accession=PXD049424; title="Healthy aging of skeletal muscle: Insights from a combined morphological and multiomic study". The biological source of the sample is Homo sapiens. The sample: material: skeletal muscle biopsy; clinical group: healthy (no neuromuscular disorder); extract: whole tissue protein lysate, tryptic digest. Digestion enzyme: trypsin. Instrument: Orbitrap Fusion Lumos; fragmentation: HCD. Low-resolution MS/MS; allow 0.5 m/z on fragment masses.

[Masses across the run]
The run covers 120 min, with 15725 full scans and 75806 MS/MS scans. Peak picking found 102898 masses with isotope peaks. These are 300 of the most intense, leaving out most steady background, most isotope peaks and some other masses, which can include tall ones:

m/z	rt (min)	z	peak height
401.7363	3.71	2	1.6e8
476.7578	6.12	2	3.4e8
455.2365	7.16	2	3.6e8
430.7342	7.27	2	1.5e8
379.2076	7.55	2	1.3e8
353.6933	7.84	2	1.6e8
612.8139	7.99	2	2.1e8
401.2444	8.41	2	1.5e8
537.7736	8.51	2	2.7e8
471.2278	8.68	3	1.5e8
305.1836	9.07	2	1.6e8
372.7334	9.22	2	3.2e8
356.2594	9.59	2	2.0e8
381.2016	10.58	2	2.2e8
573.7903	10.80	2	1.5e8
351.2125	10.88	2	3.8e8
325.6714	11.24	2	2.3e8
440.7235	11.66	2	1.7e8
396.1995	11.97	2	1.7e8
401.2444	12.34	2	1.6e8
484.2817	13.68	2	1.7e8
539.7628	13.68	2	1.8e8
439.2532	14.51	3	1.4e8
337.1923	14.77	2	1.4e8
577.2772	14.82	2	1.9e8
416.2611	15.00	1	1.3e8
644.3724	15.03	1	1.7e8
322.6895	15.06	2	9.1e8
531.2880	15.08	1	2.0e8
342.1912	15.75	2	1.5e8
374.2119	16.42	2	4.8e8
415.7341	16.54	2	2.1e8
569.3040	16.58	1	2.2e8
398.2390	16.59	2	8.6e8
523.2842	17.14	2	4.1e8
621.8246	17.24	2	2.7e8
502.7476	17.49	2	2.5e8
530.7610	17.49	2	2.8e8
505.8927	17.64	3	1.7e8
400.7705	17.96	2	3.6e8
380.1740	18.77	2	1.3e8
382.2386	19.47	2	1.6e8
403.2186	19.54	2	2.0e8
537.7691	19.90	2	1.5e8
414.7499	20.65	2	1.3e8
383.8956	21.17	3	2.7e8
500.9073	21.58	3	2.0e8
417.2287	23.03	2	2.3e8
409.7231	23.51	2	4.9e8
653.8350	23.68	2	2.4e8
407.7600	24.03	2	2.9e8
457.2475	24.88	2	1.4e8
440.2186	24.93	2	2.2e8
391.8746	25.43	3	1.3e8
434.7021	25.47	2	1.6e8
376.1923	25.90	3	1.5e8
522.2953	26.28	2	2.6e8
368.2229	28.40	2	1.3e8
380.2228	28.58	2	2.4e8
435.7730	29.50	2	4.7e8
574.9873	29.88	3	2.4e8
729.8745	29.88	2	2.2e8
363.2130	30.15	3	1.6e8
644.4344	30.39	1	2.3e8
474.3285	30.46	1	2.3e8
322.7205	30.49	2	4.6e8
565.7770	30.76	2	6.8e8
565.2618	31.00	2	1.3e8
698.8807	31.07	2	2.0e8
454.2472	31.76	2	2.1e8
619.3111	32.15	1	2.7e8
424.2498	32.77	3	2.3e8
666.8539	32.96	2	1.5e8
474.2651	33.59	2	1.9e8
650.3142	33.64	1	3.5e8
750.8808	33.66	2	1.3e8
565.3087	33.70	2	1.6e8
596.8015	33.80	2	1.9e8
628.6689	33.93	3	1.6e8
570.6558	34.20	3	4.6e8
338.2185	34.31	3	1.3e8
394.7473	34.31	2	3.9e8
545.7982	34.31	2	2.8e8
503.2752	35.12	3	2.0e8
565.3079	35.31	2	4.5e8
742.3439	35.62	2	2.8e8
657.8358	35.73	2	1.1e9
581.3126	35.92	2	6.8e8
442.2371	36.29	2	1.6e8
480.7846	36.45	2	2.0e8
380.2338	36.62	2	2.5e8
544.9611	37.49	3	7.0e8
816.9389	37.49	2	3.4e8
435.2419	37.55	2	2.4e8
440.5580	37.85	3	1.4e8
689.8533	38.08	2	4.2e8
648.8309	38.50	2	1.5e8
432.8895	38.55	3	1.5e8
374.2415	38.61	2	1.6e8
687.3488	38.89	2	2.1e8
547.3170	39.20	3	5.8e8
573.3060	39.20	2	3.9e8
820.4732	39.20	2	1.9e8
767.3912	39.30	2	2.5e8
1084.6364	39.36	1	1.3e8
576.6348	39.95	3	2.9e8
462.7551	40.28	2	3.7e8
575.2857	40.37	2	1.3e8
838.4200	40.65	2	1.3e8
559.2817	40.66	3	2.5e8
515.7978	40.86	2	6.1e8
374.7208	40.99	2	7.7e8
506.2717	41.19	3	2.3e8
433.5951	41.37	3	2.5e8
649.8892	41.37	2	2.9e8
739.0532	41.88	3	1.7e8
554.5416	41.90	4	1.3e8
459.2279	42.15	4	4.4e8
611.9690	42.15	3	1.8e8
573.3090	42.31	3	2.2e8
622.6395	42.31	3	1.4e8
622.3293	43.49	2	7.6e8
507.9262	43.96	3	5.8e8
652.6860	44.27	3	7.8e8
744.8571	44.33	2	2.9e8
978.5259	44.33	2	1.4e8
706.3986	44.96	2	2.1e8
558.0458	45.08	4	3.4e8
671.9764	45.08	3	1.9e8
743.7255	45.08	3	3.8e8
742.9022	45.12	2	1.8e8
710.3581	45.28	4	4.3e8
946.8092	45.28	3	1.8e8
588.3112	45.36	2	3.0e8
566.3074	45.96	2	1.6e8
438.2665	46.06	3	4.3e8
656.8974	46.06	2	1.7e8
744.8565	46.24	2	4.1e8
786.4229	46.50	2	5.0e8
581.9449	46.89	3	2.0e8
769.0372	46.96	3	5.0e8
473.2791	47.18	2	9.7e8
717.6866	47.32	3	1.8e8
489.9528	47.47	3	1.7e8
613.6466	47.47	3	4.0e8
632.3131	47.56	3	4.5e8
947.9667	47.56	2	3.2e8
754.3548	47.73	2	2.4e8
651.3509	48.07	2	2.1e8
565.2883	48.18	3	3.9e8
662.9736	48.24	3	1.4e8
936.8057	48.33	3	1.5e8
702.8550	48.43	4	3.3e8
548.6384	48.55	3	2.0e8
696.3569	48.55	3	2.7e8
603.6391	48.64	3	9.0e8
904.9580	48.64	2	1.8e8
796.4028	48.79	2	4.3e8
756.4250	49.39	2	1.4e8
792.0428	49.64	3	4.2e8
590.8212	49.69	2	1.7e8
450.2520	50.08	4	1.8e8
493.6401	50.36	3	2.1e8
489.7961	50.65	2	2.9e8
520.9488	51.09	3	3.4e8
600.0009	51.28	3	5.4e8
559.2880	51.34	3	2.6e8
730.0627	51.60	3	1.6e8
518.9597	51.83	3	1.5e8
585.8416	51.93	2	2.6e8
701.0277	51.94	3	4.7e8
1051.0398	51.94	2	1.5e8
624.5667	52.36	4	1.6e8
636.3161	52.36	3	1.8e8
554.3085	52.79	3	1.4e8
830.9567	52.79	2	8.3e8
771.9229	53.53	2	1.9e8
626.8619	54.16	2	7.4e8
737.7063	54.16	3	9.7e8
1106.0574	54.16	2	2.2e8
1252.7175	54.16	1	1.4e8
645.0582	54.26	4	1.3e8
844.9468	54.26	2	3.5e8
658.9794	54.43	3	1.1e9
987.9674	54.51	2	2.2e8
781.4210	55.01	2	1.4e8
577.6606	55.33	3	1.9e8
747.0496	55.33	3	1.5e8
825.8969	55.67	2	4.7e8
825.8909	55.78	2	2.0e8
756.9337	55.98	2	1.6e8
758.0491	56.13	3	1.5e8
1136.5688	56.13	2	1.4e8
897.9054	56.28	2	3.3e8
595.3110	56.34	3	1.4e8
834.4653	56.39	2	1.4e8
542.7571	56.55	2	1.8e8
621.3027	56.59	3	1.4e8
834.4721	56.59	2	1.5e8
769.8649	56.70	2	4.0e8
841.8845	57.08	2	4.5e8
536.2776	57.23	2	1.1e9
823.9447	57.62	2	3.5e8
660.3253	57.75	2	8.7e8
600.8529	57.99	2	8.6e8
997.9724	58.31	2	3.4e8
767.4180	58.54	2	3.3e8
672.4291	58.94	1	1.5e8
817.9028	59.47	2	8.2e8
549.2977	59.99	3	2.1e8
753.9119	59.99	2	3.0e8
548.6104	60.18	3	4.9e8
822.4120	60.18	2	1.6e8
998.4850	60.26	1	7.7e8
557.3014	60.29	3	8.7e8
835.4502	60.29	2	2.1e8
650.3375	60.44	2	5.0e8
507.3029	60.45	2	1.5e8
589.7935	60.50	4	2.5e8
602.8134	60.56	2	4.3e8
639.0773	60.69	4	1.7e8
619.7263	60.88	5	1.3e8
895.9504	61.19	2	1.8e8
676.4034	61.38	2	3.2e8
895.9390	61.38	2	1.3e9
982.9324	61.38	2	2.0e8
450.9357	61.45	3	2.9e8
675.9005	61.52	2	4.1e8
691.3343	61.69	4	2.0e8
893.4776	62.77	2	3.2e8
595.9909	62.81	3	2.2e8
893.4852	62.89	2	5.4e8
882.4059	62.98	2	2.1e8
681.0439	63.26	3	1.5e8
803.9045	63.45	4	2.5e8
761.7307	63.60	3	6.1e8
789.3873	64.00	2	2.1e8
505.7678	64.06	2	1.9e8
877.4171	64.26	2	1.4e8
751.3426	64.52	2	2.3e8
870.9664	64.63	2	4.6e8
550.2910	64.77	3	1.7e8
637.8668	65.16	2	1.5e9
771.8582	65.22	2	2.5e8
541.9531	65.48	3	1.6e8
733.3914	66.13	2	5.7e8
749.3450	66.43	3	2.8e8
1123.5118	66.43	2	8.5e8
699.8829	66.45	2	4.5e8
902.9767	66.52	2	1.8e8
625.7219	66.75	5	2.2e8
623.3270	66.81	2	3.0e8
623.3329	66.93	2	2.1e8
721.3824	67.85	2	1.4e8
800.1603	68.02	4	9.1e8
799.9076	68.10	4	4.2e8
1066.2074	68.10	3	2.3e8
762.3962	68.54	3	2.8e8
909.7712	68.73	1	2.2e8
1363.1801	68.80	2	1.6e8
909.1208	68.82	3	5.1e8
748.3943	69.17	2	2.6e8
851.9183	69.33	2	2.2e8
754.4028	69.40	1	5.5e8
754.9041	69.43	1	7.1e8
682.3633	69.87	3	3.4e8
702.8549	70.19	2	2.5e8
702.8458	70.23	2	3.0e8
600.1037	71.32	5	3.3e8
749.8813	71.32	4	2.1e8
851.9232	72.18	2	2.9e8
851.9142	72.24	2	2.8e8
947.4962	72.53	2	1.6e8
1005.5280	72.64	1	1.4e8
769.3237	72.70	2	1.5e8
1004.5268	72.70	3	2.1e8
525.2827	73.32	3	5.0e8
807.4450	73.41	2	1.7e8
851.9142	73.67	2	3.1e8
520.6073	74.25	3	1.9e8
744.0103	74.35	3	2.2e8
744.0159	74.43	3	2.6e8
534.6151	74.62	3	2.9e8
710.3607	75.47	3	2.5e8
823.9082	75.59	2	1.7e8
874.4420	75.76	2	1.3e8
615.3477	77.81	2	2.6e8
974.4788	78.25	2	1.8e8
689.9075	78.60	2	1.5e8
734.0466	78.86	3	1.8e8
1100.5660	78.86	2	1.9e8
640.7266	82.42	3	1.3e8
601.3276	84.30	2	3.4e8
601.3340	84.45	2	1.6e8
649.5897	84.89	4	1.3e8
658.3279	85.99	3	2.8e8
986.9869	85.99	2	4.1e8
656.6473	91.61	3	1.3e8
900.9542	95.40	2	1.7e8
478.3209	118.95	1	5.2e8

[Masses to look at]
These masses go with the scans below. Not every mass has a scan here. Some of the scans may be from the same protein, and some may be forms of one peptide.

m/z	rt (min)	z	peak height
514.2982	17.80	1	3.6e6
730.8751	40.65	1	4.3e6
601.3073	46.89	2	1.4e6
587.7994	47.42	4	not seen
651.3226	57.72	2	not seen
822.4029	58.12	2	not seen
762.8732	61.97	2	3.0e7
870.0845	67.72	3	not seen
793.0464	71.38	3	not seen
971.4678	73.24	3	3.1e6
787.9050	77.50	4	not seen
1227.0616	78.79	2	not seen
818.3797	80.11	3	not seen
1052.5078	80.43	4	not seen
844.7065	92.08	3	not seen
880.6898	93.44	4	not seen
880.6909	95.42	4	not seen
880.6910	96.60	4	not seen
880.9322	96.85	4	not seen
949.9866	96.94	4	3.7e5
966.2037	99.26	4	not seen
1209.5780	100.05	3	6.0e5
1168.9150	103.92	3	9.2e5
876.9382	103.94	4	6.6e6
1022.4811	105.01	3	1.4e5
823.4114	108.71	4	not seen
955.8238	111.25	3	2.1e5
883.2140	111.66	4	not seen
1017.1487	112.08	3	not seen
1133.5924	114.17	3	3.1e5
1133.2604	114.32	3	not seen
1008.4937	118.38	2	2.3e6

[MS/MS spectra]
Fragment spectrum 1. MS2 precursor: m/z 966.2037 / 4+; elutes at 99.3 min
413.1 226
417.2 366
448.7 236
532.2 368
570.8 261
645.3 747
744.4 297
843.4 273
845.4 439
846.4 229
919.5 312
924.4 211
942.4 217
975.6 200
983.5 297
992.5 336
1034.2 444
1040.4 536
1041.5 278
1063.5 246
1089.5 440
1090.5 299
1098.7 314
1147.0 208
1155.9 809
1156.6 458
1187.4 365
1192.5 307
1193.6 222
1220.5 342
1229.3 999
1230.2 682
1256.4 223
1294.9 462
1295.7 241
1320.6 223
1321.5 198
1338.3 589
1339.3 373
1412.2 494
Annotation: 417.2 -> y3+ +QNR, 532.2 -> y4+ +D, 645.3 -> y5+ +I, 744.4 -> y6+ +V, 845.4 -> y7+ +T, 992.5 -> y8+ +F, 1063.5 -> y9+ +A, 1192.5 -> y10+ +E, 1320.6 -> y11+ +K, 919.5 -> y15++, 983.5 -> y16++ +Q, 1034.2 -> y17++ +T, 1155.9 -> y19++ +DQ, 1229.3 -> y20++ +F, 1294.9 -> y21++ +M, 1338.3 -> y22++ +S, 1412.2 -> y23++ +F, 1040.4 -> b10+, 1187.4 -> b11+ +F, 843.4 -> b9-H3PO4+, 924.4 -> b9-NH3+, 942.4 -> b10-H3PO4+, 1089.5 -> b11-H3PO4+, 1256.4 -> b12-H2O+, 1147.0 -> y19-NH3++ or y19-H2O++, 846.4 -> y7+ iso1, 1041.5 -> b10+ iso1, 1090.5 -> b11-H3PO4+ iso1, 1193.6 -> y10+ iso1, 1321.5 -> y11+ iso1
Possible peptides:
1. RTVEGGSS[Phospho]SVFSMFDQTQIQEFKEAFTVIDQNR: 35%
2. RTVEGGS[Phospho]SSVFSMFDQTQIQEFKEAFTVIDQNR: 35%
3. RTVEGGSSS[Phospho]VFSMFDQTQIQEFKEAFTVIDQNR: 15%
4. RT[Phospho]VEGGSSSVFSMFDQTQIQEFKEAFTVIDQNR: 10%
The site of the modification is ambiguous.
Source protein: Myosin regulatory light chain 11 (MYL11, Q96A32)

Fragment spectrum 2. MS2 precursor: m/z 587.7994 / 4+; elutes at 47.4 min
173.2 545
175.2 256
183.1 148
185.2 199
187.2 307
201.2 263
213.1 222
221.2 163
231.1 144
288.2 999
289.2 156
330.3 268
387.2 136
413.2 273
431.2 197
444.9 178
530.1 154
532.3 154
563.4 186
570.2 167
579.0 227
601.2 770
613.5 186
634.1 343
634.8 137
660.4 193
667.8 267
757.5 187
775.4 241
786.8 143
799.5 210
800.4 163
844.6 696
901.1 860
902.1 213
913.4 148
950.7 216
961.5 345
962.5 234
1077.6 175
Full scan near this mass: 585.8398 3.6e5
Annotation: 175.2 -> y1+ +R, 288.2 -> y2+ +L, 532.3 -> y4+ +ED, 660.4 -> y5+ +K, 775.4 -> y6+ +D, 444.9 -> y7++ +I, 530.1 -> y9++ +GI, 844.6 -> y14++, 563.4 -> y14+++, 901.1 -> y15++ +I, 601.2 -> y15+++, 950.7 -> y16++ +V, 634.1 -> y16+++, 667.8 -> y17+++ +T, 201.2 -> b2+ +EA, 757.5 -> y6-H2O+, 183.1 -> b2-H2O+, 431.2 -> b4-H2O+, 173.2 -> a2+
Possible peptides:
1. EAFTVIDQN[Deamidated]RDGIIDKEDLR: 45%
2. EAFTVIDQ[Deamidated]NRDGIIDKEDLR: 40%
3. EAFTVIDQNR[Deamidated]DGIIDKEDLR: 5%
The site of the modification is ambiguous.
Source protein: Myosin regulatory light chain 11 (MYL11, Q96A32)

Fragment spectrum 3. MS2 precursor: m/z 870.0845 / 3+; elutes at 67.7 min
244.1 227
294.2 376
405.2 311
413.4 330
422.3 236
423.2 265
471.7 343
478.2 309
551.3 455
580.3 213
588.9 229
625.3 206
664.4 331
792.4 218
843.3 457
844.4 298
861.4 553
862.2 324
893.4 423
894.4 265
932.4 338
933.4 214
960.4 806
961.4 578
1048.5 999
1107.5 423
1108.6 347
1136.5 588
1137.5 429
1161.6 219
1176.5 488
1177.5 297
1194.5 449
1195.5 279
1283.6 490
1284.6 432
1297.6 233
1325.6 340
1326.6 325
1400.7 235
Annotation: 294.2 -> y2+ +FK, 423.2 -> y3+ +E, 551.3 -> y4+ +Q, 664.4 -> y5+ +I, 792.4 -> y6+ +Q, 893.4 -> y7+ +T, 1136.5 -> y9+ +DQ, 1283.6 -> y10+ +F, 244.1 -> b4++, 861.4 -> b9+, 960.4 -> b10+ +V, 1107.5 -> b11+ +F, 1194.5 -> b12+ +S, 1325.6 -> b13+ +M, 422.3 -> b9-H2O++, 588.9 -> b12-H2O++, 1297.6 -> a13+, 1176.5 -> y21++ or b12-H2O+, 862.2 -> b9+ iso1, 894.4 -> y7+ iso1, 1108.6 -> b11+ iso1, 1137.5 -> y9+ iso1, 1195.5 -> b12+ iso1, 1284.6 -> y10+ iso1, 1326.6 -> b13+ iso1
Possible peptides:
1. RTVEGGSSSVFSMFDQTQIQEFK: 99%
Source protein: Myosin regulatory light chain 11 (MYL11, Q96A32)

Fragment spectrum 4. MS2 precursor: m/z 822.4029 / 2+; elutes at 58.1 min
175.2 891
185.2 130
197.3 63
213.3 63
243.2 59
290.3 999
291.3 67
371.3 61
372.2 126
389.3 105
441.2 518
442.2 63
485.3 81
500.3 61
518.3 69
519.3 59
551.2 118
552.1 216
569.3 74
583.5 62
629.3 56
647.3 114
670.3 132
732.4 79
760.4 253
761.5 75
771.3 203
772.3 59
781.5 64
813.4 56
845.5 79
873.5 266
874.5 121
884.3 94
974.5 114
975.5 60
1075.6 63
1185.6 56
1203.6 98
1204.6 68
Annotation: 175.2 -> y1+ +R, 290.3 -> y2+ +D, 441.2 -> y3+ +C[Trioxidation], 569.3 -> y4+ +Q, 670.3 -> y5+ +T, 771.3 -> y6+ +T, 884.3 -> y7+ +L, 389.3 -> b3+ +KFL, 518.3 -> b4+ +E, 647.3 -> b5+ +E, 760.4 -> b6+ +L, 873.5 -> b7+ +L, 974.5 -> b8+ +T, 1075.6 -> b9+ +T, 1203.6 -> b10+ +Q, 551.2 -> y4-H2O+, 552.1 -> y4-NH3+, 371.3 -> b3-H2O+, 372.2 -> b3-NH3+, 500.3 -> b4-H2O+, 629.3 -> b5-H2O+, 1185.6 -> b10-H2O+, 732.4 -> a6+, 845.5 -> a7+, 813.4 -> p-H2O++, 442.2 -> y3+ iso1, 761.5 -> b6+ iso1, 772.3 -> y6+ iso1, 874.5 -> b7+ iso1, 975.5 -> b8+ iso1, 1204.6 -> b10+ iso1
Possible peptides:
1. KFLEELLTTQC[Trioxidation]DR: 90%
Source protein: Myosin regulatory light chain 11 (MYL11, Q96A32)

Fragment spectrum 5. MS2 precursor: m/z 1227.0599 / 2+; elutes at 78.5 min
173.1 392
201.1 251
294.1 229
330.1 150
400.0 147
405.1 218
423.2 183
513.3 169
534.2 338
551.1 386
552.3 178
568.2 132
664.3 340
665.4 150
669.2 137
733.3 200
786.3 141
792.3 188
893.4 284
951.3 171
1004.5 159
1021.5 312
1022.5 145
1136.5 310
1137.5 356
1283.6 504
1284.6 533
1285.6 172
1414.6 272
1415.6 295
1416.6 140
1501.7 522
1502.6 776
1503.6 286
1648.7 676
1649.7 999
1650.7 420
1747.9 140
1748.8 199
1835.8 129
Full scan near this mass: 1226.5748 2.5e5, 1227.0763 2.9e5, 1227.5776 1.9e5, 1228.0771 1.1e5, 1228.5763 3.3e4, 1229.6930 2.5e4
Relative to scan 3, this peptide measures about 155.13 Da lighter. The peaks in common include scan 3's y2+, y3+, y4+, y5+, y6+ and y7+.
Annotation: 294.1 -> y2+ +FK, 423.2 -> y3+ +E, 551.1 -> y4+ +Q, 664.3 -> y5+ +I, 792.3 -> y6+ +Q, 893.4 -> y7+ +T, 1022.5 -> y8+ +Q[Deamidated], 1137.5 -> y9+ +D, 1284.6 -> y10+ +F, 1415.6 -> y11+ +M, 1502.6 -> y12+ +S, 1649.7 -> y13+ +F, 1748.8 -> y14+ +V, 1835.8 -> y15+ +S, 201.1 -> b2+ +TV, 330.1 -> b3+ +E, 951.3 -> b10+, 405.1 -> y3-H2O+, 534.2 -> y4-NH3+, 1004.5 -> y8-H2O+, 513.3 -> b6-H2O+, 786.3 -> b9-H2O+, 173.1 -> a2+, 552.3 -> y4+ iso1, 665.4 -> y5+ iso1, 1285.6 -> y10+ iso1, 1416.6 -> y11+ iso1, 1503.6 -> y12+ iso1, 1650.7 -> y13+ iso1
Possible peptides:
1. TVEGGSSSVFSMFDQ[Deamidated]TQIQEFK: 90%
Source protein: Myosin regulatory light chain 11 (MYL11, Q96A32)

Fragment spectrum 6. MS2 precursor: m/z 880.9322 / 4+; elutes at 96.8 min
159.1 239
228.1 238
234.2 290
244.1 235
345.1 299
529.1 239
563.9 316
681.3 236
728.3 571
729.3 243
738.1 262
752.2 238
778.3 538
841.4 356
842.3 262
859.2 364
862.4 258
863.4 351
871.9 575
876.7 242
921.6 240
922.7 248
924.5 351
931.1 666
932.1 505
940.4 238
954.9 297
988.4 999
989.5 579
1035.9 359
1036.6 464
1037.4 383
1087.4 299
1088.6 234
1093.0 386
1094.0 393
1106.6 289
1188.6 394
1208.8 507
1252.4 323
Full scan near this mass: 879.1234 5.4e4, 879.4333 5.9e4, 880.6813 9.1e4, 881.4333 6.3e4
Annotation: 728.3 -> y6+, 841.4 -> y7+ +L, 988.4 -> y8+ +F, 1087.4 -> y9+ +V, 1188.6 -> y10+ +T, 228.1 -> b2+ +LN, 940.4 -> b8+, 563.9 -> b10++ +DA, 931.1 -> b17++, 1035.9 -> b19++ +PI, 1093.0 -> b20++ +N, 778.3 -> b21+++ +F, 681.3 -> b6-NH3+, 859.2 -> y15++ or b15++, 729.3 -> y6+ iso1, 989.5 -> y8+ iso1, 1088.6 -> y9+ iso1
Possible peptides:
1. LNVKNEELDAMMKEASGPINFTVFLTM[Oxidation]FGEK as its M+1 isotope: 30%
2. LNVKNEELDAMMKEASGPIN[Deamidated]FTVFLTM[Oxidation]FGEK: 30%
3. LNVKN[Deamidated]EELDAMMKEASGPINFTVFLTM[Oxidation]FGEK: 10%
4. another sequence or form: 30%
Source protein: Myosin regulatory light chain 11 (MYL11, Q96A32), if the peptide is right

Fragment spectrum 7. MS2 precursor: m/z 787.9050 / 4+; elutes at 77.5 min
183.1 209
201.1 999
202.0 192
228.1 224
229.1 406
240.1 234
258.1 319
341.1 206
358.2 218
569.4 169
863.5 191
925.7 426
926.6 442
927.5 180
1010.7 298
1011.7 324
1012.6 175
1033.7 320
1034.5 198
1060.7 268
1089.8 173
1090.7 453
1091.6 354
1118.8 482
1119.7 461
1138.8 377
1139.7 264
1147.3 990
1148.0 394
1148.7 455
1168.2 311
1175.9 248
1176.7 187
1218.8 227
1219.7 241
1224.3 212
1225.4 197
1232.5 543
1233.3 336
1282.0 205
Annotation: none
Possible peptides: unidentified

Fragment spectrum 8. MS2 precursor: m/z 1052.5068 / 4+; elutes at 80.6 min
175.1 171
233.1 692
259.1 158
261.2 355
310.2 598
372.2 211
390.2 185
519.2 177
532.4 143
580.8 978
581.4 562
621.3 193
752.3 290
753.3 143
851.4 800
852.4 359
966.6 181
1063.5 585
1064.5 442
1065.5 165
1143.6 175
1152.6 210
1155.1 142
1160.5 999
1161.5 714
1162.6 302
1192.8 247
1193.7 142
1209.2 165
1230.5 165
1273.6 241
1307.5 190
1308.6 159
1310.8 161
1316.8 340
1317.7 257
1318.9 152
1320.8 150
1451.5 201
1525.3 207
Annotation: 310.2 -> y2+ +YK, 752.3 -> y7+, 851.4 -> y8+ +V, 1063.5 -> y10+ +PD, 532.4 -> y10++, 1160.5 -> y11+ +P, 580.8 -> y11++, 1307.5 -> y12+ +F, 1155.1 -> y30+++, 1192.8 -> y31+++ +L, 1230.5 -> y32+++ +L, 1273.6 -> y33+++ +E, 261.2 -> b2+ +FL, 390.2 -> b3+ +E, 519.2 -> b4+ +E, 1152.6 -> b29+++, 621.3 -> y5-NH3+, 1143.6 -> y11-NH3+, 372.2 -> b3-H2O+, 233.1 -> a2+, 753.3 -> y7+ iso1, 852.4 -> y8+ iso1, 1064.5 -> y10+ iso1, 1161.5 -> y11+ iso1, 1308.6 -> y12+ iso1
Possible peptides:
1. FLEELLTTQCDRFSQEEIKNM[Oxidation]WAAFPPDVGGNVDYK: 90%
Source protein: Myosin regulatory light chain 11 (MYL11, Q96A32)

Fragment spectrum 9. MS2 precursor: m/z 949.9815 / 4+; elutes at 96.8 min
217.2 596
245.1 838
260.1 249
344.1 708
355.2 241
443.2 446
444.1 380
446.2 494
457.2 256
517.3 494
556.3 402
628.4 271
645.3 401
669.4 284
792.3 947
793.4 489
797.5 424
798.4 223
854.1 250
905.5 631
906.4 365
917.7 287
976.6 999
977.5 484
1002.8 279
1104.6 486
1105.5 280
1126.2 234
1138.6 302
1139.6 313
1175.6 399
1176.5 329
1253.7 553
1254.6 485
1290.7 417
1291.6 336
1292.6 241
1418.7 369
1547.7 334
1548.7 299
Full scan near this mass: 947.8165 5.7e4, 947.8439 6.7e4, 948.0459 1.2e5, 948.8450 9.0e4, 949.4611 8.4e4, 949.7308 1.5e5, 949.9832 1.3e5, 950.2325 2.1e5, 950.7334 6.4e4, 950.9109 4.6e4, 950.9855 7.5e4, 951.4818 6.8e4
Annotation: 260.1 -> y2+ +LK, 446.2 -> y4+ +GE, 517.3 -> y5+ +A, 645.3 -> y6+ +Q, 792.3 -> y7+ +F, 905.5 -> y8+ +L, 1104.6 -> y10+ +QA, 1175.6 -> y11+ +A, 1290.7 -> y12+ +D, 1418.7 -> y13+ +Q, 1547.7 -> y14+ +E, 245.1 -> b2+ +ML, 344.1 -> b3+ +V, 443.2 -> b4+ +V, 556.3 -> b5+ +L, 669.4 -> b6+ +L, 797.5 -> b7+ +Q, 1139.6 -> b10+ +ANR[Deamidated], 217.2 -> a2+, 976.6 -> y9+ or b18++, 793.4 -> y7+ iso1, 798.4 -> b7+ iso1, 906.4 -> y8+ iso1, 1105.5 -> y10+ iso1, 1176.5 -> y11+ iso1, 1291.6 -> y12+ iso1, 1548.7 -> y14+ iso1
Possible peptides:
1. MLVVLLQANR[Deamidated]DPDAGIDEAQVEQDAQALFQAGELK: 90%
Source protein: Annexin A5 (ANXA5, P08758)

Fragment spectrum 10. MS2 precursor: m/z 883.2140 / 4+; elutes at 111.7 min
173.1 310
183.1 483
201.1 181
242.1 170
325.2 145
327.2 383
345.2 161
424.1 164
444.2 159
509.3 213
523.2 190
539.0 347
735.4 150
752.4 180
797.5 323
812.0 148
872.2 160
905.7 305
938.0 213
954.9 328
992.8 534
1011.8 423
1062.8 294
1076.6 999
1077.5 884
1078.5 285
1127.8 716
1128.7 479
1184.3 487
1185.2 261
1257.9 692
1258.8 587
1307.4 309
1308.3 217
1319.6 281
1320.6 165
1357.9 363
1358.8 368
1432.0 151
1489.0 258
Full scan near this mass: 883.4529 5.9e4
Annotation: 523.2 -> y5+, 735.4 -> y7+ +VI, 1076.6 -> y10+ +PED, 539.0 -> y10++, 1319.6 -> y13+ +GAD, 938.0 -> y18++, 1011.8 -> y19++ +F, 1127.8 -> y21++ +TM, 752.4 -> y21+++, 1184.3 -> y22++ +L, 1257.9 -> y23++ +F, 1307.4 -> y24++ +V, 872.2 -> y24+++, 1357.9 -> y25++ +T, 905.7 -> y25+++, 954.9 -> y26+++ +F, 992.8 -> y27+++ +N, 1062.8 -> y29+++ +PI, 201.1 -> b2+ +EA, 345.2 -> b4+ +SG, 327.2 -> b4-H2O+, 424.1 -> b5-H2O+, 173.1 -> a2+, 183.1 -> b2-H2O+ or y3++, 1320.6 -> y13+ iso1
Possible peptides:
1. EASGPINFTVFLTMFGEKLKGADPEDVITGAFK: 90%
Source protein: Myosin regulatory light chain 11 (MYL11, Q96A32)

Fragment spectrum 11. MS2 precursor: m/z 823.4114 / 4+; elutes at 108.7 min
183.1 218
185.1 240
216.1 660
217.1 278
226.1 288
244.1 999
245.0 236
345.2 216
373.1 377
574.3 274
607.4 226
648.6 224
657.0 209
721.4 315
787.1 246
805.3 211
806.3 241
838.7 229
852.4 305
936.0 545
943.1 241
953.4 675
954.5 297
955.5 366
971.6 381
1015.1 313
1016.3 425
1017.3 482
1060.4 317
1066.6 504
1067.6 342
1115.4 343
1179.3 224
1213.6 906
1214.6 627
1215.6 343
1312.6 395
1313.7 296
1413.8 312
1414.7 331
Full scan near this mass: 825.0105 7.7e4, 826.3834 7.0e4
Annotation: 574.3 -> y5+, 721.4 -> y6+ +F, 852.4 -> y7+ +M, 953.4 -> y8+ +T, 1066.6 -> y9+ +L, 1213.6 -> y10+ +F, 607.4 -> y10++, 1312.6 -> y11+ +V, 657.0 -> y11++, 1413.8 -> y12+ +T, 943.1 -> y16++, 971.6 -> y17++ +G, 1015.1 -> y18++ +S, 1115.4 -> y20++ +EA, 1179.3 -> y21++ +K, 936.0 -> y25+++, 244.1 -> b2+ +NE, 373.1 -> b3+ +E, 226.1 -> b2-H2O+, 216.1 -> a2+, 345.2 -> a3+, 954.5 -> y8+ iso1, 1067.6 -> y9+ iso1, 1214.6 -> y10+ iso1, 1313.7 -> y11+ iso1, 1414.7 -> y12+ iso1
Possible peptides:
1. NEELDAMMKEASGPINFTVFLTMFGEKLK: 99%
Source protein: Myosin regulatory light chain 11 (MYL11, Q96A32)

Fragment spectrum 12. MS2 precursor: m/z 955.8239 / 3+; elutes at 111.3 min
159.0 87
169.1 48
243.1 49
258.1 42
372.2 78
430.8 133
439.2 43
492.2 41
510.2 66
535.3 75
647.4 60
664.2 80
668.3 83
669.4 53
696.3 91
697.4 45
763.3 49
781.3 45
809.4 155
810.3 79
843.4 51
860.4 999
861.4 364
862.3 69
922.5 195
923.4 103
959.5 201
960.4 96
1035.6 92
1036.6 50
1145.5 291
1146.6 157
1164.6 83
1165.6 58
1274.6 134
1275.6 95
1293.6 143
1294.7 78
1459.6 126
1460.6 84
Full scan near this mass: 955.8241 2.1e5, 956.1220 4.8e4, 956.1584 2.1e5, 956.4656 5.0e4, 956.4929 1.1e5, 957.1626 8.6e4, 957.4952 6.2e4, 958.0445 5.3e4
Annotation: 535.3 -> y4+, 664.2 -> y5+ +E, 763.3 -> y6+ +V, 860.4 -> y7+ +P, 430.8 -> y7++, 959.5 -> y8+ +V, 1145.5 -> y9+ +W, 1274.6 -> y10+ +E, 1459.6 -> y12+ +GQ, 439.2 -> b4+, 510.2 -> b5+ +A, 696.3 -> b6+ +W, 809.4 -> b7+ +L, 922.5 -> b8+ +I, 1035.6 -> b9+ +L, 1164.6 -> b10+ +E, 1293.6 -> b11+ +E, 647.4 -> b11++, 843.4 -> y7-NH3+, 492.2 -> b5-H2O+, 668.3 -> a6+, 781.3 -> a7+, 159.0 -> Imm-W, 697.4 -> b6+ iso1, 810.3 -> b7+ iso1, 861.4 -> y7+ iso1, 923.4 -> b8+ iso1, 960.4 -> y8+ iso1, 1036.6 -> b9+ iso1, 1165.6 -> b10+ iso1, 1294.7 -> b11+ iso1, 1460.6 -> y12+ iso1
Possible peptides:
1. SIHTAWLILEELGQEWVPVESSWR: 99%
Source protein: Bisphosphoglycerate mutase (BPGM, P07738)

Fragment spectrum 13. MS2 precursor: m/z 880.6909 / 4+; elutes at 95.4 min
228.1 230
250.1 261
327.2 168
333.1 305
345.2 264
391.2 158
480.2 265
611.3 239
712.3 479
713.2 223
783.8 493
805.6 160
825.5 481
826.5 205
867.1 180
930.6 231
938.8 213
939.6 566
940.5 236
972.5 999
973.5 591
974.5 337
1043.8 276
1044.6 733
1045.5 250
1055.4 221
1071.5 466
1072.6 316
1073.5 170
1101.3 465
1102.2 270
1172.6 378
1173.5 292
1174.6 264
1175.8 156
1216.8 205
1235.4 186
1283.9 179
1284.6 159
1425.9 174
Annotation: 333.1 -> y3+ +GEK, 480.2 -> y4+ +F, 611.3 -> y5+ +M, 712.3 -> y6+ +T, 825.5 -> y7+ +L, 972.5 -> y8+ +F, 1071.5 -> y9+ +V, 1172.6 -> y10+ +T, 228.1 -> b2+ +LN, 327.2 -> b3+ +V, 1055.4 -> b9+, 867.1 -> b15++, 938.8 -> b17++ +SG, 1043.8 -> b19++ +PI, 1101.3 -> b20++ +N, 713.2 -> y6+ iso1, 826.5 -> y7+ iso1, 973.5 -> y8+ iso1, 1072.6 -> y9+ iso1, 1173.5 -> y10+ iso1
Possible peptides:
1. LNVKNEELDAM[Oxidation]MKEASGPINFTVFLTMFGEK: 50%
2. LNVKNEELDAMM[Oxidation]KEASGPINFTVFLTMFGEK: 40%
The site of the modification is ambiguous.
Source protein: Myosin regulatory light chain 11 (MYL11, Q96A32)

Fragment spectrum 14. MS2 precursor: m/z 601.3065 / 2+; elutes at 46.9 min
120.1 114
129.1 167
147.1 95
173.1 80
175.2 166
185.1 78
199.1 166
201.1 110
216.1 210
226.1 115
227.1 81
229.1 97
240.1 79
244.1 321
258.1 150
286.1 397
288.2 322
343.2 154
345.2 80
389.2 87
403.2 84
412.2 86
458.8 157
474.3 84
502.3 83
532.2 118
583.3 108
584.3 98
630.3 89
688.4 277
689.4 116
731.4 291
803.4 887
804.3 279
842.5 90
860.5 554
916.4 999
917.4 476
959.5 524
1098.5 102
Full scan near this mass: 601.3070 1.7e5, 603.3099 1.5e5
Annotation: 175.2 -> y1+ +R, 288.2 -> y2+ +L, 403.2 -> y3+ +D, 532.2 -> y4+ +E, 688.4 -> y5+ +K[Formyl], 803.4 -> y6+ +D, 916.4 -> y7+ +I, 458.8 -> y7++, 173.1 -> b2+ +DG, 286.1 -> b3+ +I, 258.1 -> a3+, 689.4 -> y5+ iso1, 804.3 -> y6+ iso1, 917.4 -> y7+ iso1
Possible peptides:
1. DGIIDK[Formyl]EDLR: 90%
Source protein: Myosin regulatory light chain 11 (MYL11, Q96A32)

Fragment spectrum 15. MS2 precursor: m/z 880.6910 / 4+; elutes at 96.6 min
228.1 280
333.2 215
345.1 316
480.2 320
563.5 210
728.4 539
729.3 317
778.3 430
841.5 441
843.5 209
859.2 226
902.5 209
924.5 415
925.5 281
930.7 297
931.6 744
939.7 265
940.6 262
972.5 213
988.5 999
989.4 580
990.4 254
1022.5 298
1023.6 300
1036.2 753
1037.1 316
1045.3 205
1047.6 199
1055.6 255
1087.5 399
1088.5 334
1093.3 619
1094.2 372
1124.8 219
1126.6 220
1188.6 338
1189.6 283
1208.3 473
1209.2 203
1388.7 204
Annotation: 333.2 -> y3+ +GEK, 480.2 -> y4+ +F, 728.4 -> y6+ +TM[Oxidation], 841.5 -> y7+ +L, 988.5 -> y8+ +F, 1087.5 -> y9+ +V, 1188.6 -> y10+ +T, 1022.5 -> y27+++, 228.1 -> b2+ +LN, 1055.6 -> b9+, 1126.6 -> b10+ +A, 1388.7 -> b12+ +MM, 1036.2 -> b19++, 1093.3 -> b20++ +N, 778.3 -> b21+++ +F, 859.2 -> y15++ or b15++, 902.5 -> b16++ or y16++, 729.3 -> y6+ iso1, 989.4 -> y8+ iso1, 1088.5 -> y9+ iso1, 1189.6 -> y10+ iso1
Possible peptides:
1. LNVKNEELDAMMKEASGPINFTVFLTM[Oxidation]FGEK: 90%
Source protein: Myosin regulatory light chain 11 (MYL11, Q96A32)

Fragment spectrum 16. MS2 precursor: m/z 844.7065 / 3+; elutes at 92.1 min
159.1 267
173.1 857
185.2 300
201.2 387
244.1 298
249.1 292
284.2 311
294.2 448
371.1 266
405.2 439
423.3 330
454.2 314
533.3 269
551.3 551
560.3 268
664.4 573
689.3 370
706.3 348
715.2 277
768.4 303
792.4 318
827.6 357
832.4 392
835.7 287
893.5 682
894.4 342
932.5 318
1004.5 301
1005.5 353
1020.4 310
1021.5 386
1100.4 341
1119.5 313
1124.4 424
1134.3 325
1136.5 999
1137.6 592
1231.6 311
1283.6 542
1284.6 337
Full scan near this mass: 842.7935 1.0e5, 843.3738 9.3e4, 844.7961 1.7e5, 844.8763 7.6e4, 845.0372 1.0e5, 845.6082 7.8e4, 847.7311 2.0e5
Annotation: 294.2 -> y2+ +FK, 423.3 -> y3+ +E, 551.3 -> y4+ +Q, 664.4 -> y5+ +I, 792.4 -> y6+ +Q, 893.5 -> y7+ +T, 1021.5 -> y8+ +Q, 1136.5 -> y9+ +D, 1283.6 -> y10+ +F, 201.2 -> b2+ +TV, 533.3 -> y4-H2O+, 1020.4 -> b11-H3PO4+, 173.1 -> a2+, 894.4 -> y7+ iso1, 1137.6 -> y9+ iso1, 1284.6 -> y10+ iso1
Possible peptides:
1. TVEGGSS[Phospho]SVFSMFDQTQIQEFK: 30%
2. TVEGGS[Phospho]SSVFSMFDQTQIQEFK: 30%
3. TVEGGSSS[Phospho]VFSMFDQTQIQEFK: 25%
4. TVEGGSSSVFS[Phospho]MFDQTQIQEFK: 5%
The site of the modification is ambiguous.
Source protein: Myosin regulatory light chain 11 (MYL11, Q96A32)

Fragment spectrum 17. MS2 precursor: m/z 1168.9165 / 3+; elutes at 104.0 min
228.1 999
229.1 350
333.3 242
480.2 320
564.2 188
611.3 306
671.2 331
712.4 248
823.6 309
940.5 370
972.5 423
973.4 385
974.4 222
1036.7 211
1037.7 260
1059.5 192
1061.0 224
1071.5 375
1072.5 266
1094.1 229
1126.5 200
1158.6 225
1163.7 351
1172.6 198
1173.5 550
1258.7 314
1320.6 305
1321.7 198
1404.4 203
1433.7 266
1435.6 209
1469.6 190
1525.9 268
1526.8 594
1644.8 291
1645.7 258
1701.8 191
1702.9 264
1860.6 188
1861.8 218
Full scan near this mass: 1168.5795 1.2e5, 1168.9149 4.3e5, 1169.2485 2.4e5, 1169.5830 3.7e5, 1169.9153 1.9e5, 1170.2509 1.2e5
Annotation: 333.3 -> y3+ +GEK, 480.2 -> y4+ +F, 611.3 -> y5+ +M, 712.4 -> y6+ +T, 972.5 -> y8+ +FL, 1071.5 -> y9+ +V, 1172.6 -> y10+ +T, 1433.7 -> y12+ +NF, 228.1 -> b2+ +LN, 940.5 -> b8+, 1126.5 -> b10+ +DA, 564.2 -> b10++, 823.6 -> b14++, 1072.5 -> y9+ iso1
Possible peptides:
1. LNVKNEELDAMMKEASGPINFTVFLTMFGEK as its M+1 isotope: 70%
2. another sequence or form: 30%
Source protein: Myosin regulatory light chain 11 (MYL11, Q96A32), if the peptide is right

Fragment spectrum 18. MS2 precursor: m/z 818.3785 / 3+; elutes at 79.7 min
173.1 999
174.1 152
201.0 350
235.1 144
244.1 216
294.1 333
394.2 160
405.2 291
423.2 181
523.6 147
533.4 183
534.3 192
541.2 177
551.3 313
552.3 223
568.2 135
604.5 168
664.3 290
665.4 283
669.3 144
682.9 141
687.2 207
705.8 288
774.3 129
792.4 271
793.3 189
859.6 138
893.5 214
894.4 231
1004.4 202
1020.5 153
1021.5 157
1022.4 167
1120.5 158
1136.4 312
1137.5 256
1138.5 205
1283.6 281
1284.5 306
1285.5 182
Annotation: 294.1 -> y2+ +FK, 423.2 -> y3+ +E, 551.3 -> y4+ +Q, 664.3 -> y5+ +I, 792.4 -> y6+ +Q, 893.5 -> y7+ +T, 1022.4 -> y8+ +Q[Deamidated], 1137.5 -> y9+ +D, 1284.5 -> y10+ +F, 201.0 -> b2+ +TV, 405.2 -> y3-H2O+, 1004.4 -> y8-H2O+, 1120.5 -> y9-NH3+, 687.2 -> b8-H2O+, 173.1 -> a2+, 1138.5 -> y9+ iso1, 1285.5 -> y10+ iso1
Possible peptides:
1. TVEGGSSSVFSMFDQ[Deamidated]TQIQEFK: 35%
2. TVEGGSSSVFSMFDQTQ[Deamidated]IQEFK: 30%
3. TVEGGSSSVFSMFDQTQIQ[Deamidated]EFK: 20%
4. TVEGGSSSVFSMFDQTQIQEFK as its M+1 isotope: 10%
Source protein: Myosin regulatory light chain 11 (MYL11, Q96A32)

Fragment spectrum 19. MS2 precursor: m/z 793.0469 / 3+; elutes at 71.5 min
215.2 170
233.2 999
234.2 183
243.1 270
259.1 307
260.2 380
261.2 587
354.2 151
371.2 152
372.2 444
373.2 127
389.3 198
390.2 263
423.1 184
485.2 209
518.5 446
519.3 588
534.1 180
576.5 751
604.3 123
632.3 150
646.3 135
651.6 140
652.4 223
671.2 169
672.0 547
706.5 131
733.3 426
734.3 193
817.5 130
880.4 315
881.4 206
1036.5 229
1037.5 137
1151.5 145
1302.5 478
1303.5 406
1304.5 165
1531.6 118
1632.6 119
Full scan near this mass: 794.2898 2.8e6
Relative to scan 8, this peptide measures about 1829.88 Da lighter. The peaks in common include scan 8's b2+, b3+ and b4+.
Annotation: 260.2 -> y2+ +IK, 389.3 -> y3+ +E, 646.3 -> y5+ +QE, 733.3 -> y6+ +S, 880.4 -> y7+ +F, 1036.5 -> y8+ +R, 1151.5 -> y9+ +D, 576.5 -> y9++, 1302.5 -> y10+ +C[Trioxidation], 651.6 -> y10++, 1531.6 -> y12+ +TQ, 1632.6 -> y13+ +T, 706.5 -> y17+++, 261.2 -> b2+ +FL, 390.2 -> b3+ +E, 519.3 -> b4+ +E, 632.3 -> b5+ +L, 671.2 -> b11++, 371.2 -> y3-H2O+, 243.1 -> b2-H2O+, 233.2 -> a2+, 604.3 -> a5+, 372.2 -> b3-H2O+ or y3-NH3+, 734.3 -> y6+ iso1, 881.4 -> y7+ iso1, 1037.5 -> y8+ iso1, 1303.5 -> y10+ iso1
Possible peptides:
1. FLEELLTTQC[Trioxidation]DRFSQEEIK: 90%
Source protein: Myosin regulatory light chain 11 (MYL11, Q96A32)

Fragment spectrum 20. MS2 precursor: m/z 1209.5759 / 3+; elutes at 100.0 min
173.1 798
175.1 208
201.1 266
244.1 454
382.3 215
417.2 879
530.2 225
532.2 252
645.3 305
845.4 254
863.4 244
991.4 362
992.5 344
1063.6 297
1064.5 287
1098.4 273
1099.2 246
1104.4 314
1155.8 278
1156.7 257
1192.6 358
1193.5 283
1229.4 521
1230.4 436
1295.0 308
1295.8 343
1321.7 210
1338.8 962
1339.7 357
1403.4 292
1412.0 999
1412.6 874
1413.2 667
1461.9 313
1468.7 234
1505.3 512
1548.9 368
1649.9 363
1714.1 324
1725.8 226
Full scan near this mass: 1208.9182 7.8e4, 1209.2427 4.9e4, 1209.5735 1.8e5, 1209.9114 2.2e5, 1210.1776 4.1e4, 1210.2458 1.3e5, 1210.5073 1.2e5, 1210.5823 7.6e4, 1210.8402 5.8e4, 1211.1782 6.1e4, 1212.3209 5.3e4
Annotation: 175.1 -> y1+ +R, 417.2 -> y3+ +QN, 532.2 -> y4+ +D, 645.3 -> y5+ +I, 845.4 -> y7+ +TV, 992.5 -> y8+ +F, 1063.6 -> y9+ +A, 1192.6 -> y10+ +E, 1725.8 -> y14+, 863.4 -> y14++, 1098.4 -> y18++, 1155.8 -> y19++ +D, 1229.4 -> y20++ +F, 1295.0 -> y21++ +M, 1338.8 -> y22++ +S, 1412.0 -> y23++ +F, 1461.9 -> y24++ +V, 1505.3 -> y25++ +S, 1548.9 -> y26++ +S, 1714.1 -> y30++, 201.1 -> b2+ +TV, 1403.4 -> y23-H2O++, 173.1 -> a2+, 1193.5 -> y10+ iso1
Possible peptides:
1. TVEGGSSSVFSMFDQTQIQ[Deamidated]EFKEAFTVIDQNR: 35%
2. another sequence or form: 65%
Source protein: Myosin regulatory light chain 11 (MYL11, Q96A32), if the peptide is right

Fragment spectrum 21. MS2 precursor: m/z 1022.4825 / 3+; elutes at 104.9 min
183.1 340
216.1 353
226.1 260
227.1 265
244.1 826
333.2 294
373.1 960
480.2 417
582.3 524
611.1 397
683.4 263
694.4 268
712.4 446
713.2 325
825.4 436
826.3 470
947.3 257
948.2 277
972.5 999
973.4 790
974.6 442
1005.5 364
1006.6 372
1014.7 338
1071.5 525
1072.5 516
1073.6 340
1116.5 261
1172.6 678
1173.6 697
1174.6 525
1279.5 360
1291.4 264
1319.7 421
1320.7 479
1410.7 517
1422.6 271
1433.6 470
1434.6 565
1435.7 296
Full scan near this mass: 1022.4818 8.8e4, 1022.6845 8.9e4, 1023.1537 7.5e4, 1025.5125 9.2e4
Annotation: 333.2 -> y3+ +GEK, 480.2 -> y4+ +F, 611.1 -> y5+ +M, 712.4 -> y6+ +T, 825.4 -> y7+ +L, 972.5 -> y8+ +F, 1071.5 -> y9+ +V, 1172.6 -> y10+ +T, 1319.7 -> y11+ +F, 1433.6 -> y12+ +N, 244.1 -> b2+ +NE, 373.1 -> b3+ +E, 683.4 -> b12++, 1422.6 -> b13+ +G, 947.3 -> b17++, 694.4 -> y6-H2O+, 226.1 -> b2-H2O+, 227.1 -> b2-NH3+, 216.1 -> a2+, 973.4 -> y8+ iso1
Possible peptides:
1. NEELDAM[Oxidation]MKEASGPINFTVFLTMFGEK: 55%
2. NEELDAMM[Oxidation]KEASGPINFTVFLTMFGEK: 45%
The site of the modification is ambiguous.
Source protein: Myosin regulatory light chain 11 (MYL11, Q96A32)

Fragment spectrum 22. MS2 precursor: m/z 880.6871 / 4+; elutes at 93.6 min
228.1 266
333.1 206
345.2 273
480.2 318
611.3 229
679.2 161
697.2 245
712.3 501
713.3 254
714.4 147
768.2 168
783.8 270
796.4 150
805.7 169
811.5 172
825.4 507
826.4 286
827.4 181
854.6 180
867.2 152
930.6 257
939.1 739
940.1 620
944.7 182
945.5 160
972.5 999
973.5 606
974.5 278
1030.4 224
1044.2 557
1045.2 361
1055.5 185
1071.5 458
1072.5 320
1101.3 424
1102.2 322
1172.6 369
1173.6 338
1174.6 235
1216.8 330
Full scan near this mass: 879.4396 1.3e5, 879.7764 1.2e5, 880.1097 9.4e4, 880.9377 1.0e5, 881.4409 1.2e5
The same precursor as scan 15, but 3 min earlier. A modification may sit on another residue here, which would move the fragments between the two sites. The peaks in common include that scan's b2+, b9+, y3+ and y4+.
Annotation: 333.1 -> y3+ +GEK, 480.2 -> y4+ +F, 611.3 -> y5+ +M, 712.3 -> y6+ +T, 825.4 -> y7+ +L, 972.5 -> y8+ +F, 1071.5 -> y9+ +V, 1172.6 -> y10+ +T, 228.1 -> b2+ +LN, 1055.5 -> b9+, 867.2 -> b15++, 939.1 -> b17++ +SG, 1044.2 -> b19++ +PI, 1101.3 -> b20++ +N, 713.3 -> y6+ iso1, 826.4 -> y7+ iso1, 973.5 -> y8+ iso1, 1072.5 -> y9+ iso1, 1173.6 -> y10+ iso1
Possible peptides:
1. LNVKNEELDAM[Oxidation]MKEASGPINFTVFLTMFGEK: 55%
2. LNVKNEELDAMM[Oxidation]KEASGPINFTVFLTMFGEK: 45%
The site of the modification is ambiguous.
Source protein: Myosin regulatory light chain 11 (MYL11, Q96A32)

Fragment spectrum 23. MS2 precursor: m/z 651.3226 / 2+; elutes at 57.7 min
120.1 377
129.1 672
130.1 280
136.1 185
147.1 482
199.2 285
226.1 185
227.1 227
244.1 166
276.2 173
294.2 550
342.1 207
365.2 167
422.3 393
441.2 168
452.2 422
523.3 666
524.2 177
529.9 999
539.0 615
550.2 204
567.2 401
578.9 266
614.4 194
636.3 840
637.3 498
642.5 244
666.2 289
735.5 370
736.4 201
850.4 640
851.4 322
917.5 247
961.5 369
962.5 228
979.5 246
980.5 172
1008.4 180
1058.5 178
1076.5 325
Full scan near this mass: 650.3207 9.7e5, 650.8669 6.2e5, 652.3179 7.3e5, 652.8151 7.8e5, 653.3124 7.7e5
Annotation: none
Possible peptides: unassigned

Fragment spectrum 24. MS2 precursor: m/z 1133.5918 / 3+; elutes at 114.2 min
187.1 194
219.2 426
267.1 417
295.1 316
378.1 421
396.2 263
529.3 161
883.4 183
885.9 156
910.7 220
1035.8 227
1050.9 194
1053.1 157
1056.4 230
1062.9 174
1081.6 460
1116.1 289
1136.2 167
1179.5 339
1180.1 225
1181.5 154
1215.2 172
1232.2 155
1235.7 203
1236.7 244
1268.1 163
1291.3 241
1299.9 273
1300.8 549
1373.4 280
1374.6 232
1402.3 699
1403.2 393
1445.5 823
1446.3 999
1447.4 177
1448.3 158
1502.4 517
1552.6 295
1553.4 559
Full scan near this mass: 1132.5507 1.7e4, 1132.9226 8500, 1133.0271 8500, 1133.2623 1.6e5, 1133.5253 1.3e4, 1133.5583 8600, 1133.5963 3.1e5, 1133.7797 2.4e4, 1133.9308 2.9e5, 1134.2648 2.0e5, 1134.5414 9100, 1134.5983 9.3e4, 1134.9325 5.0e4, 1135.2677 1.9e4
Annotation: 529.3 -> y5+, 883.4 -> y8+ +QLL, 885.9 -> y16++, 1179.5 -> y21++, 1235.7 -> y22++ +I, 1299.9 -> y23++ +Q, 1373.4 -> y24++ +F, 1445.5 -> y26++ +SG, 1552.6 -> y28++ +TI, 295.1 -> b2+ +YM, 396.2 -> b3+ +T, 267.1 -> a2+, 378.1 -> b3-H2O+ or y7++
Possible peptides:
1. YMTISGFQIEETIDRETSGNLEQLLLAVVK as its M+1 isotope: 60%
2. YMTISGFQIEETIDRETSGN[Deamidated]LEQLLLAVVK: 15%
3. YMTISGFQ[Deamidated]IEETIDRETSGNLEQLLLAVVK: 5%
4. another sequence or form: 20%
Source protein: Annexin A5 (ANXA5, P08758)

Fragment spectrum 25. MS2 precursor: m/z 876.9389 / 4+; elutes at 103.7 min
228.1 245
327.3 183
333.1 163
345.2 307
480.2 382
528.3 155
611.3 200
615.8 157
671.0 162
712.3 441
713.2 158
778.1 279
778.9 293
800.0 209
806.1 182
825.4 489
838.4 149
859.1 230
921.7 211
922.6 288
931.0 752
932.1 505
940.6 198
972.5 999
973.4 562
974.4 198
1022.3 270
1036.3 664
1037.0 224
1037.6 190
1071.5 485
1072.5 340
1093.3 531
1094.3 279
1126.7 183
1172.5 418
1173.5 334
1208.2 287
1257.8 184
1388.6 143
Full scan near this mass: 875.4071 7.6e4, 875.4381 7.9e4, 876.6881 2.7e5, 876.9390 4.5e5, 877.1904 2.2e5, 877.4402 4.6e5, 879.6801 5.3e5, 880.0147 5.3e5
Annotation: 333.1 -> y3+ +GEK, 480.2 -> y4+ +F, 611.3 -> y5+ +M, 712.3 -> y6+ +T, 825.4 -> y7+ +L, 972.5 -> y8+ +F, 1071.5 -> y9+ +V, 1172.5 -> y10+ +T, 228.1 -> b2+ +LN, 327.3 -> b3+ +V, 940.6 -> b8+, 528.3 -> b9++ +D, 1126.7 -> b10+ +A, 1388.6 -> b12+ +MM, 859.1 -> b15++ +KEA, 931.0 -> b17++ +SG, 1036.3 -> b19++ +PI, 1093.3 -> b20++ +N, 778.1 -> b21+++ +F, 1037.6 -> b9-H2O+, 1208.2 -> b22-H2O++, 1257.8 -> b23-H2O++ or b11+, 713.2 -> y6+ iso1, 973.4 -> y8+ iso1, 1072.5 -> y9+ iso1, 1173.5 -> y10+ iso1
Possible peptides:
1. LNVKNEELDAMMKEASGPINFTVFLTMFGEK as its M+1 isotope: 90%
Source protein: Myosin regulatory light chain 11 (MYL11, Q96A32)

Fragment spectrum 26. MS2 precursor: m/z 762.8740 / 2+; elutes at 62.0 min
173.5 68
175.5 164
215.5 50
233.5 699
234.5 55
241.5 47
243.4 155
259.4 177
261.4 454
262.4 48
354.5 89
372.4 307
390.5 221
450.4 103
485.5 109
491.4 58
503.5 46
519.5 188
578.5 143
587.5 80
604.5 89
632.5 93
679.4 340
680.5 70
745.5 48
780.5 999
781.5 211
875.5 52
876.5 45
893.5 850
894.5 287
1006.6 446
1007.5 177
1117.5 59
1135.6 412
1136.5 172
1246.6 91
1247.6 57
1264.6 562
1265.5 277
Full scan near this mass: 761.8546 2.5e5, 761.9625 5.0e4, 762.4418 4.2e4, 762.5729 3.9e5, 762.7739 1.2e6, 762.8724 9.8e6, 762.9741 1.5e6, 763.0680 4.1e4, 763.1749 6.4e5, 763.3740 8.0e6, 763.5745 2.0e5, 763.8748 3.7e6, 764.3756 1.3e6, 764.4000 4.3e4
Compared with scan 19, this peptide measures about 852.39 Da lighter. The peaks in common include that scan's b2+, b3+, b4+ and b5+. Moved by the same mass: scan 19's y10+ to 450.4 (y3+ here), y12+ to 679.4 (y5+ here), y13+ to 780.5 (y6+ here).
Annotation: 175.5 -> y1+ +R, 450.4 -> y3+ +C[Carbamidomethyl]D, 578.5 -> y4+ +Q, 679.4 -> y5+ +T, 780.5 -> y6+ +T, 893.5 -> y7+ +L, 1006.6 -> y8+ +L, 1135.6 -> y9+ +E, 1264.6 -> y10+ +E, 261.4 -> b2+ +FL, 390.5 -> b3+ +E, 519.5 -> b4+ +E, 632.5 -> b5+ +L, 745.5 -> b6+ +L, 875.5 -> y7-H2O+, 1117.5 -> y9-H2O+, 243.4 -> b2-H2O+, 372.4 -> b3-H2O+, 233.5 -> a2+, 491.4 -> a4+, 604.5 -> a5+, 680.5 -> y5+ iso1, 781.5 -> y6+ iso1, 894.5 -> y7+ iso1, 1007.5 -> y8+ iso1, 1136.5 -> y9+ iso1, 1265.5 -> y10+ iso1
Possible peptides:
1. FLEELLTTQC[Carbamidomethyl]DR: 99%
Source protein: Myosin regulatory light chain 11 (MYL11, Q96A32)

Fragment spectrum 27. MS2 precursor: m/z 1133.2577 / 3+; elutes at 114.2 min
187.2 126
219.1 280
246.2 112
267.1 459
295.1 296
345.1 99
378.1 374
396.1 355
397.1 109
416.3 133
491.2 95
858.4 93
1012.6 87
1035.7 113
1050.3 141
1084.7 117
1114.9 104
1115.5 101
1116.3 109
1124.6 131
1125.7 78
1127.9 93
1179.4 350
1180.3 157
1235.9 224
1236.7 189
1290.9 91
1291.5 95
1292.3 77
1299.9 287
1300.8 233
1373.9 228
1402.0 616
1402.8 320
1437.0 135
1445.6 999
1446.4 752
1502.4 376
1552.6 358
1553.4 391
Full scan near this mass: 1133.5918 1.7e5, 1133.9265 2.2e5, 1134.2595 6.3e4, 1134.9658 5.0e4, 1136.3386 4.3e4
Annotation: 246.2 -> y2+ +VK, 345.1 -> y3+ +V, 416.3 -> y4+ +A, 1012.6 -> y9+, 1050.3 -> y19++, 1114.9 -> y20++ +E, 1179.4 -> y21++ +E, 1235.9 -> y22++ +I, 1299.9 -> y23++ +Q, 1402.0 -> y25++ +GF, 1445.6 -> y26++ +S, 1552.6 -> y28++ +TI, 295.1 -> b2+ +YM, 396.1 -> b3+ +T, 1290.9 -> y23-H2O++, 491.2 -> b4-H2O+, 267.1 -> a2+, 378.1 -> b3-H2O+ or y7++, 397.1 -> b3+ iso1
Possible peptides:
1. YMTISGFQIEETIDRETSGNLEQLLLAVVK: 90%
Source protein: Annexin A5 (ANXA5, P08758)

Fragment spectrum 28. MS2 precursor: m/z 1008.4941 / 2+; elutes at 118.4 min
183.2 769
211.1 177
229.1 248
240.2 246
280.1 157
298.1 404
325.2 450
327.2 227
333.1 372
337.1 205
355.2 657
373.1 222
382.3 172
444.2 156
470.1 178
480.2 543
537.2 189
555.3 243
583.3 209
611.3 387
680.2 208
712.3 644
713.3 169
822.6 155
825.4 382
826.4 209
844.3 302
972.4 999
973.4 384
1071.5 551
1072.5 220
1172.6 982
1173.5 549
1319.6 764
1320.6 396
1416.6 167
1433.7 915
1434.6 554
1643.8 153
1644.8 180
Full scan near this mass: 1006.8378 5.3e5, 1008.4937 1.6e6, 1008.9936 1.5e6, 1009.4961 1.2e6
Annotation: 333.1 -> y3+ +GEK, 480.2 -> y4+ +F, 611.3 -> y5+ +M, 712.3 -> y6+ +T, 825.4 -> y7+ +L, 972.4 -> y8+ +F, 1071.5 -> y9+ +V, 1172.6 -> y10+ +T, 1319.6 -> y11+ +F, 1433.7 -> y12+ +N, 1643.8 -> y14+ +PI, 822.6 -> y14++, 229.1 -> b2+ +[Formyl]-EA, 373.1 -> b4+ +SG, 470.1 -> b5+ +P, 583.3 -> b6+ +I, 844.3 -> b8+ +NF, 1416.6 -> y12-NH3+, 211.1 -> b2-H2O+, 298.1 -> b3-H2O+, 355.2 -> b4-H2O+, 680.2 -> b7-NH3+, 555.3 -> a6+, 713.3 -> y6+ iso1, 973.4 -> y8+ iso1, 1072.5 -> y9+ iso1, 1173.5 -> y10+ iso1, 1320.6 -> y11+ iso1, 1434.6 -> y12+ iso1, 1644.8 -> y14+ iso1
Possible peptides:
1. [Formyl]-EASGPINFTVFLTMFGEK: 45%
2. EAS[Formyl]GPINFTVFLTMFGEK: 5%
3. another sequence or form: 50%
The site of the modification is ambiguous.
Source protein: Myosin regulatory light chain 11 (MYL11, Q96A32), if the peptide is right

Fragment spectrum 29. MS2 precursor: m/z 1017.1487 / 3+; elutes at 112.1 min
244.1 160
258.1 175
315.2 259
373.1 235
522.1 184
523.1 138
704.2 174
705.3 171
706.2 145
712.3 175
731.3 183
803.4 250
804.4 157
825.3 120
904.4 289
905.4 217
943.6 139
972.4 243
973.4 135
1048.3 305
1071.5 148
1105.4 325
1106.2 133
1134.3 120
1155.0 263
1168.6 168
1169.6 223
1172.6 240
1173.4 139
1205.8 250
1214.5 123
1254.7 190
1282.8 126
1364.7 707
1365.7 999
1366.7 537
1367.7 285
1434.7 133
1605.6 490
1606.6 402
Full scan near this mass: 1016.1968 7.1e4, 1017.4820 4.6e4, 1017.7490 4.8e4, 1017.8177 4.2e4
Against scan 11, the neutral mass is about 241.19 Da lighter. The peaks in common include that scan's b2+ and b3+. Moved by the same mass: that scan's y8+ to 712.3 (y6+ here), y9+ to 825.3 (y7+ here), y10+ to 972.4 (y8+ here), y11+ to 1071.5 (y9+ here), y12+ to 1172.6 (y10+ here).
Annotation: 712.3 -> y6+, 825.3 -> y7+ +L, 972.4 -> y8+ +F, 1071.5 -> y9+ +V, 1172.6 -> y10+ +T, 1282.8 -> y23++, 244.1 -> b2+ +NE, 373.1 -> b3+ +E, 803.4 -> b7+, 704.2 -> b13++, 1169.6 -> b21++, 258.1 -> y2-H2O+, 315.2 -> y3-H2O+, 804.4 -> b7+ iso1, 973.4 -> y8+ iso1
Possible peptides:
1. NEELDAMMKEASGPINFTVFLTMFGEK: 90%
Source protein: Myosin regulatory light chain 11 (MYL11, Q96A32)

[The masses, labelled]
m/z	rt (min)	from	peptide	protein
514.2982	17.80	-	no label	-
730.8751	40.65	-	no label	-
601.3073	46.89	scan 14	DGIIDK[Formyl]EDLR	MYL11
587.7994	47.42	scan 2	EAFTVIDQN[Deamidated]RDGIIDKEDLR (site uncertain)	MYL11
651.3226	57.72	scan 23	no label	-
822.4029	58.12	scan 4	KFLEELLTTQC[Trioxidation]DR	MYL11
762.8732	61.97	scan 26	FLEELLTTQC[Carbamidomethyl]DR	MYL11
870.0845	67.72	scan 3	RTVEGGSSSVFSMFDQTQIQEFK	MYL11
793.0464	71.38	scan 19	FLEELLTTQC[Trioxidation]DRFSQEEIK	MYL11
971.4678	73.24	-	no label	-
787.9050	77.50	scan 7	no label	-
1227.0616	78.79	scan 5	TVEGGSSSVFSMFDQ[Deamidated]TQIQEFK	MYL11
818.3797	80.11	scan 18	TVEGGSSSVFSMFDQ[Deamidated]TQIQEFK (modification uncertain)	MYL11
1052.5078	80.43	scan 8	FLEELLTTQCDRFSQEEIKNM[Oxidation]WAAFPPDVGGNVDYK	MYL11
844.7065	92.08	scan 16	TVEGGSS[Phospho]SVFSMFDQTQIQEFK (site uncertain)	MYL11
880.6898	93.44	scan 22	LNVKNEELDAM[Oxidation]MKEASGPINFTVFLTMFGEK (site uncertain)	MYL11
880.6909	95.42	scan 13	LNVKNEELDAM[Oxidation]MKEASGPINFTVFLTMFGEK (site uncertain)	MYL11
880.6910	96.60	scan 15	LNVKNEELDAMMKEASGPINFTVFLTM[Oxidation]FGEK	MYL11
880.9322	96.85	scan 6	LNVKNEELDAMMKEASGPINFTVFLTM[Oxidation]FGEK as its M+1 isotope (only a guess)	MYL11, if the peptide is right
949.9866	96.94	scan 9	MLVVLLQANR[Deamidated]DPDAGIDEAQVEQDAQALFQAGELK	ANXA5
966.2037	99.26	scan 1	RTVEGGSS[Phospho]SVFSMFDQTQIQEFKEAFTVIDQNR (site uncertain)	MYL11
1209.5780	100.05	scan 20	TVEGGSSSVFSMFDQTQIQ[Deamidated]EFKEAFTVIDQNR (only a guess)	MYL11, if the peptide is right
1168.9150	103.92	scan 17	LNVKNEELDAMMKEASGPINFTVFLTMFGEK as its M+1 isotope (uncertain)	MYL11, if the peptide is right
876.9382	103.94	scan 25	LNVKNEELDAMMKEASGPINFTVFLTMFGEK as its M+1 isotope	MYL11
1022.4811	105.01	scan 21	NEELDAM[Oxidation]MKEASGPINFTVFLTMFGEK (site uncertain)	MYL11
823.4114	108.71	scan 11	NEELDAMMKEASGPINFTVFLTMFGEKLK	MYL11
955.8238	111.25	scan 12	SIHTAWLILEELGQEWVPVESSWR	BPGM
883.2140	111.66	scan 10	EASGPINFTVFLTMFGEKLKGADPEDVITGAFK	MYL11
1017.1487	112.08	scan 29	NEELDAMMKEASGPINFTVFLTMFGEK	MYL11
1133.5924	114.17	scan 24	YMTISGFQIEETIDRETSGNLEQLLLAVVK as its M+1 isotope (modification uncertain)	ANXA5
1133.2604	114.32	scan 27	YMTISGFQIEETIDRETSGNLEQLLLAVVK	ANXA5
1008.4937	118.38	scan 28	[Formyl]-EASGPINFTVFLTMFGEK (only a guess)	MYL11, if the peptide is right

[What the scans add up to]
- Scans 1, 2, 3, 4, 5, 8, 10, 11, 13, 14, 15, 16, 18, 19, 21, 22, 25, 26 and 29: 13 peptides of Myosin regulatory light chain 11 (MYL11, Q96A32). These scans cover residues 9-51, 60-105 and 118-154 of its 169 residues. Scans 6, 17, 20 and 28 may belong here too.
- Scans 9, 24 and 27: 2 peptides of Annexin A5 (ANXA5, P08758). These scans cover residues 152-186 and 213-242 of its 320 residues.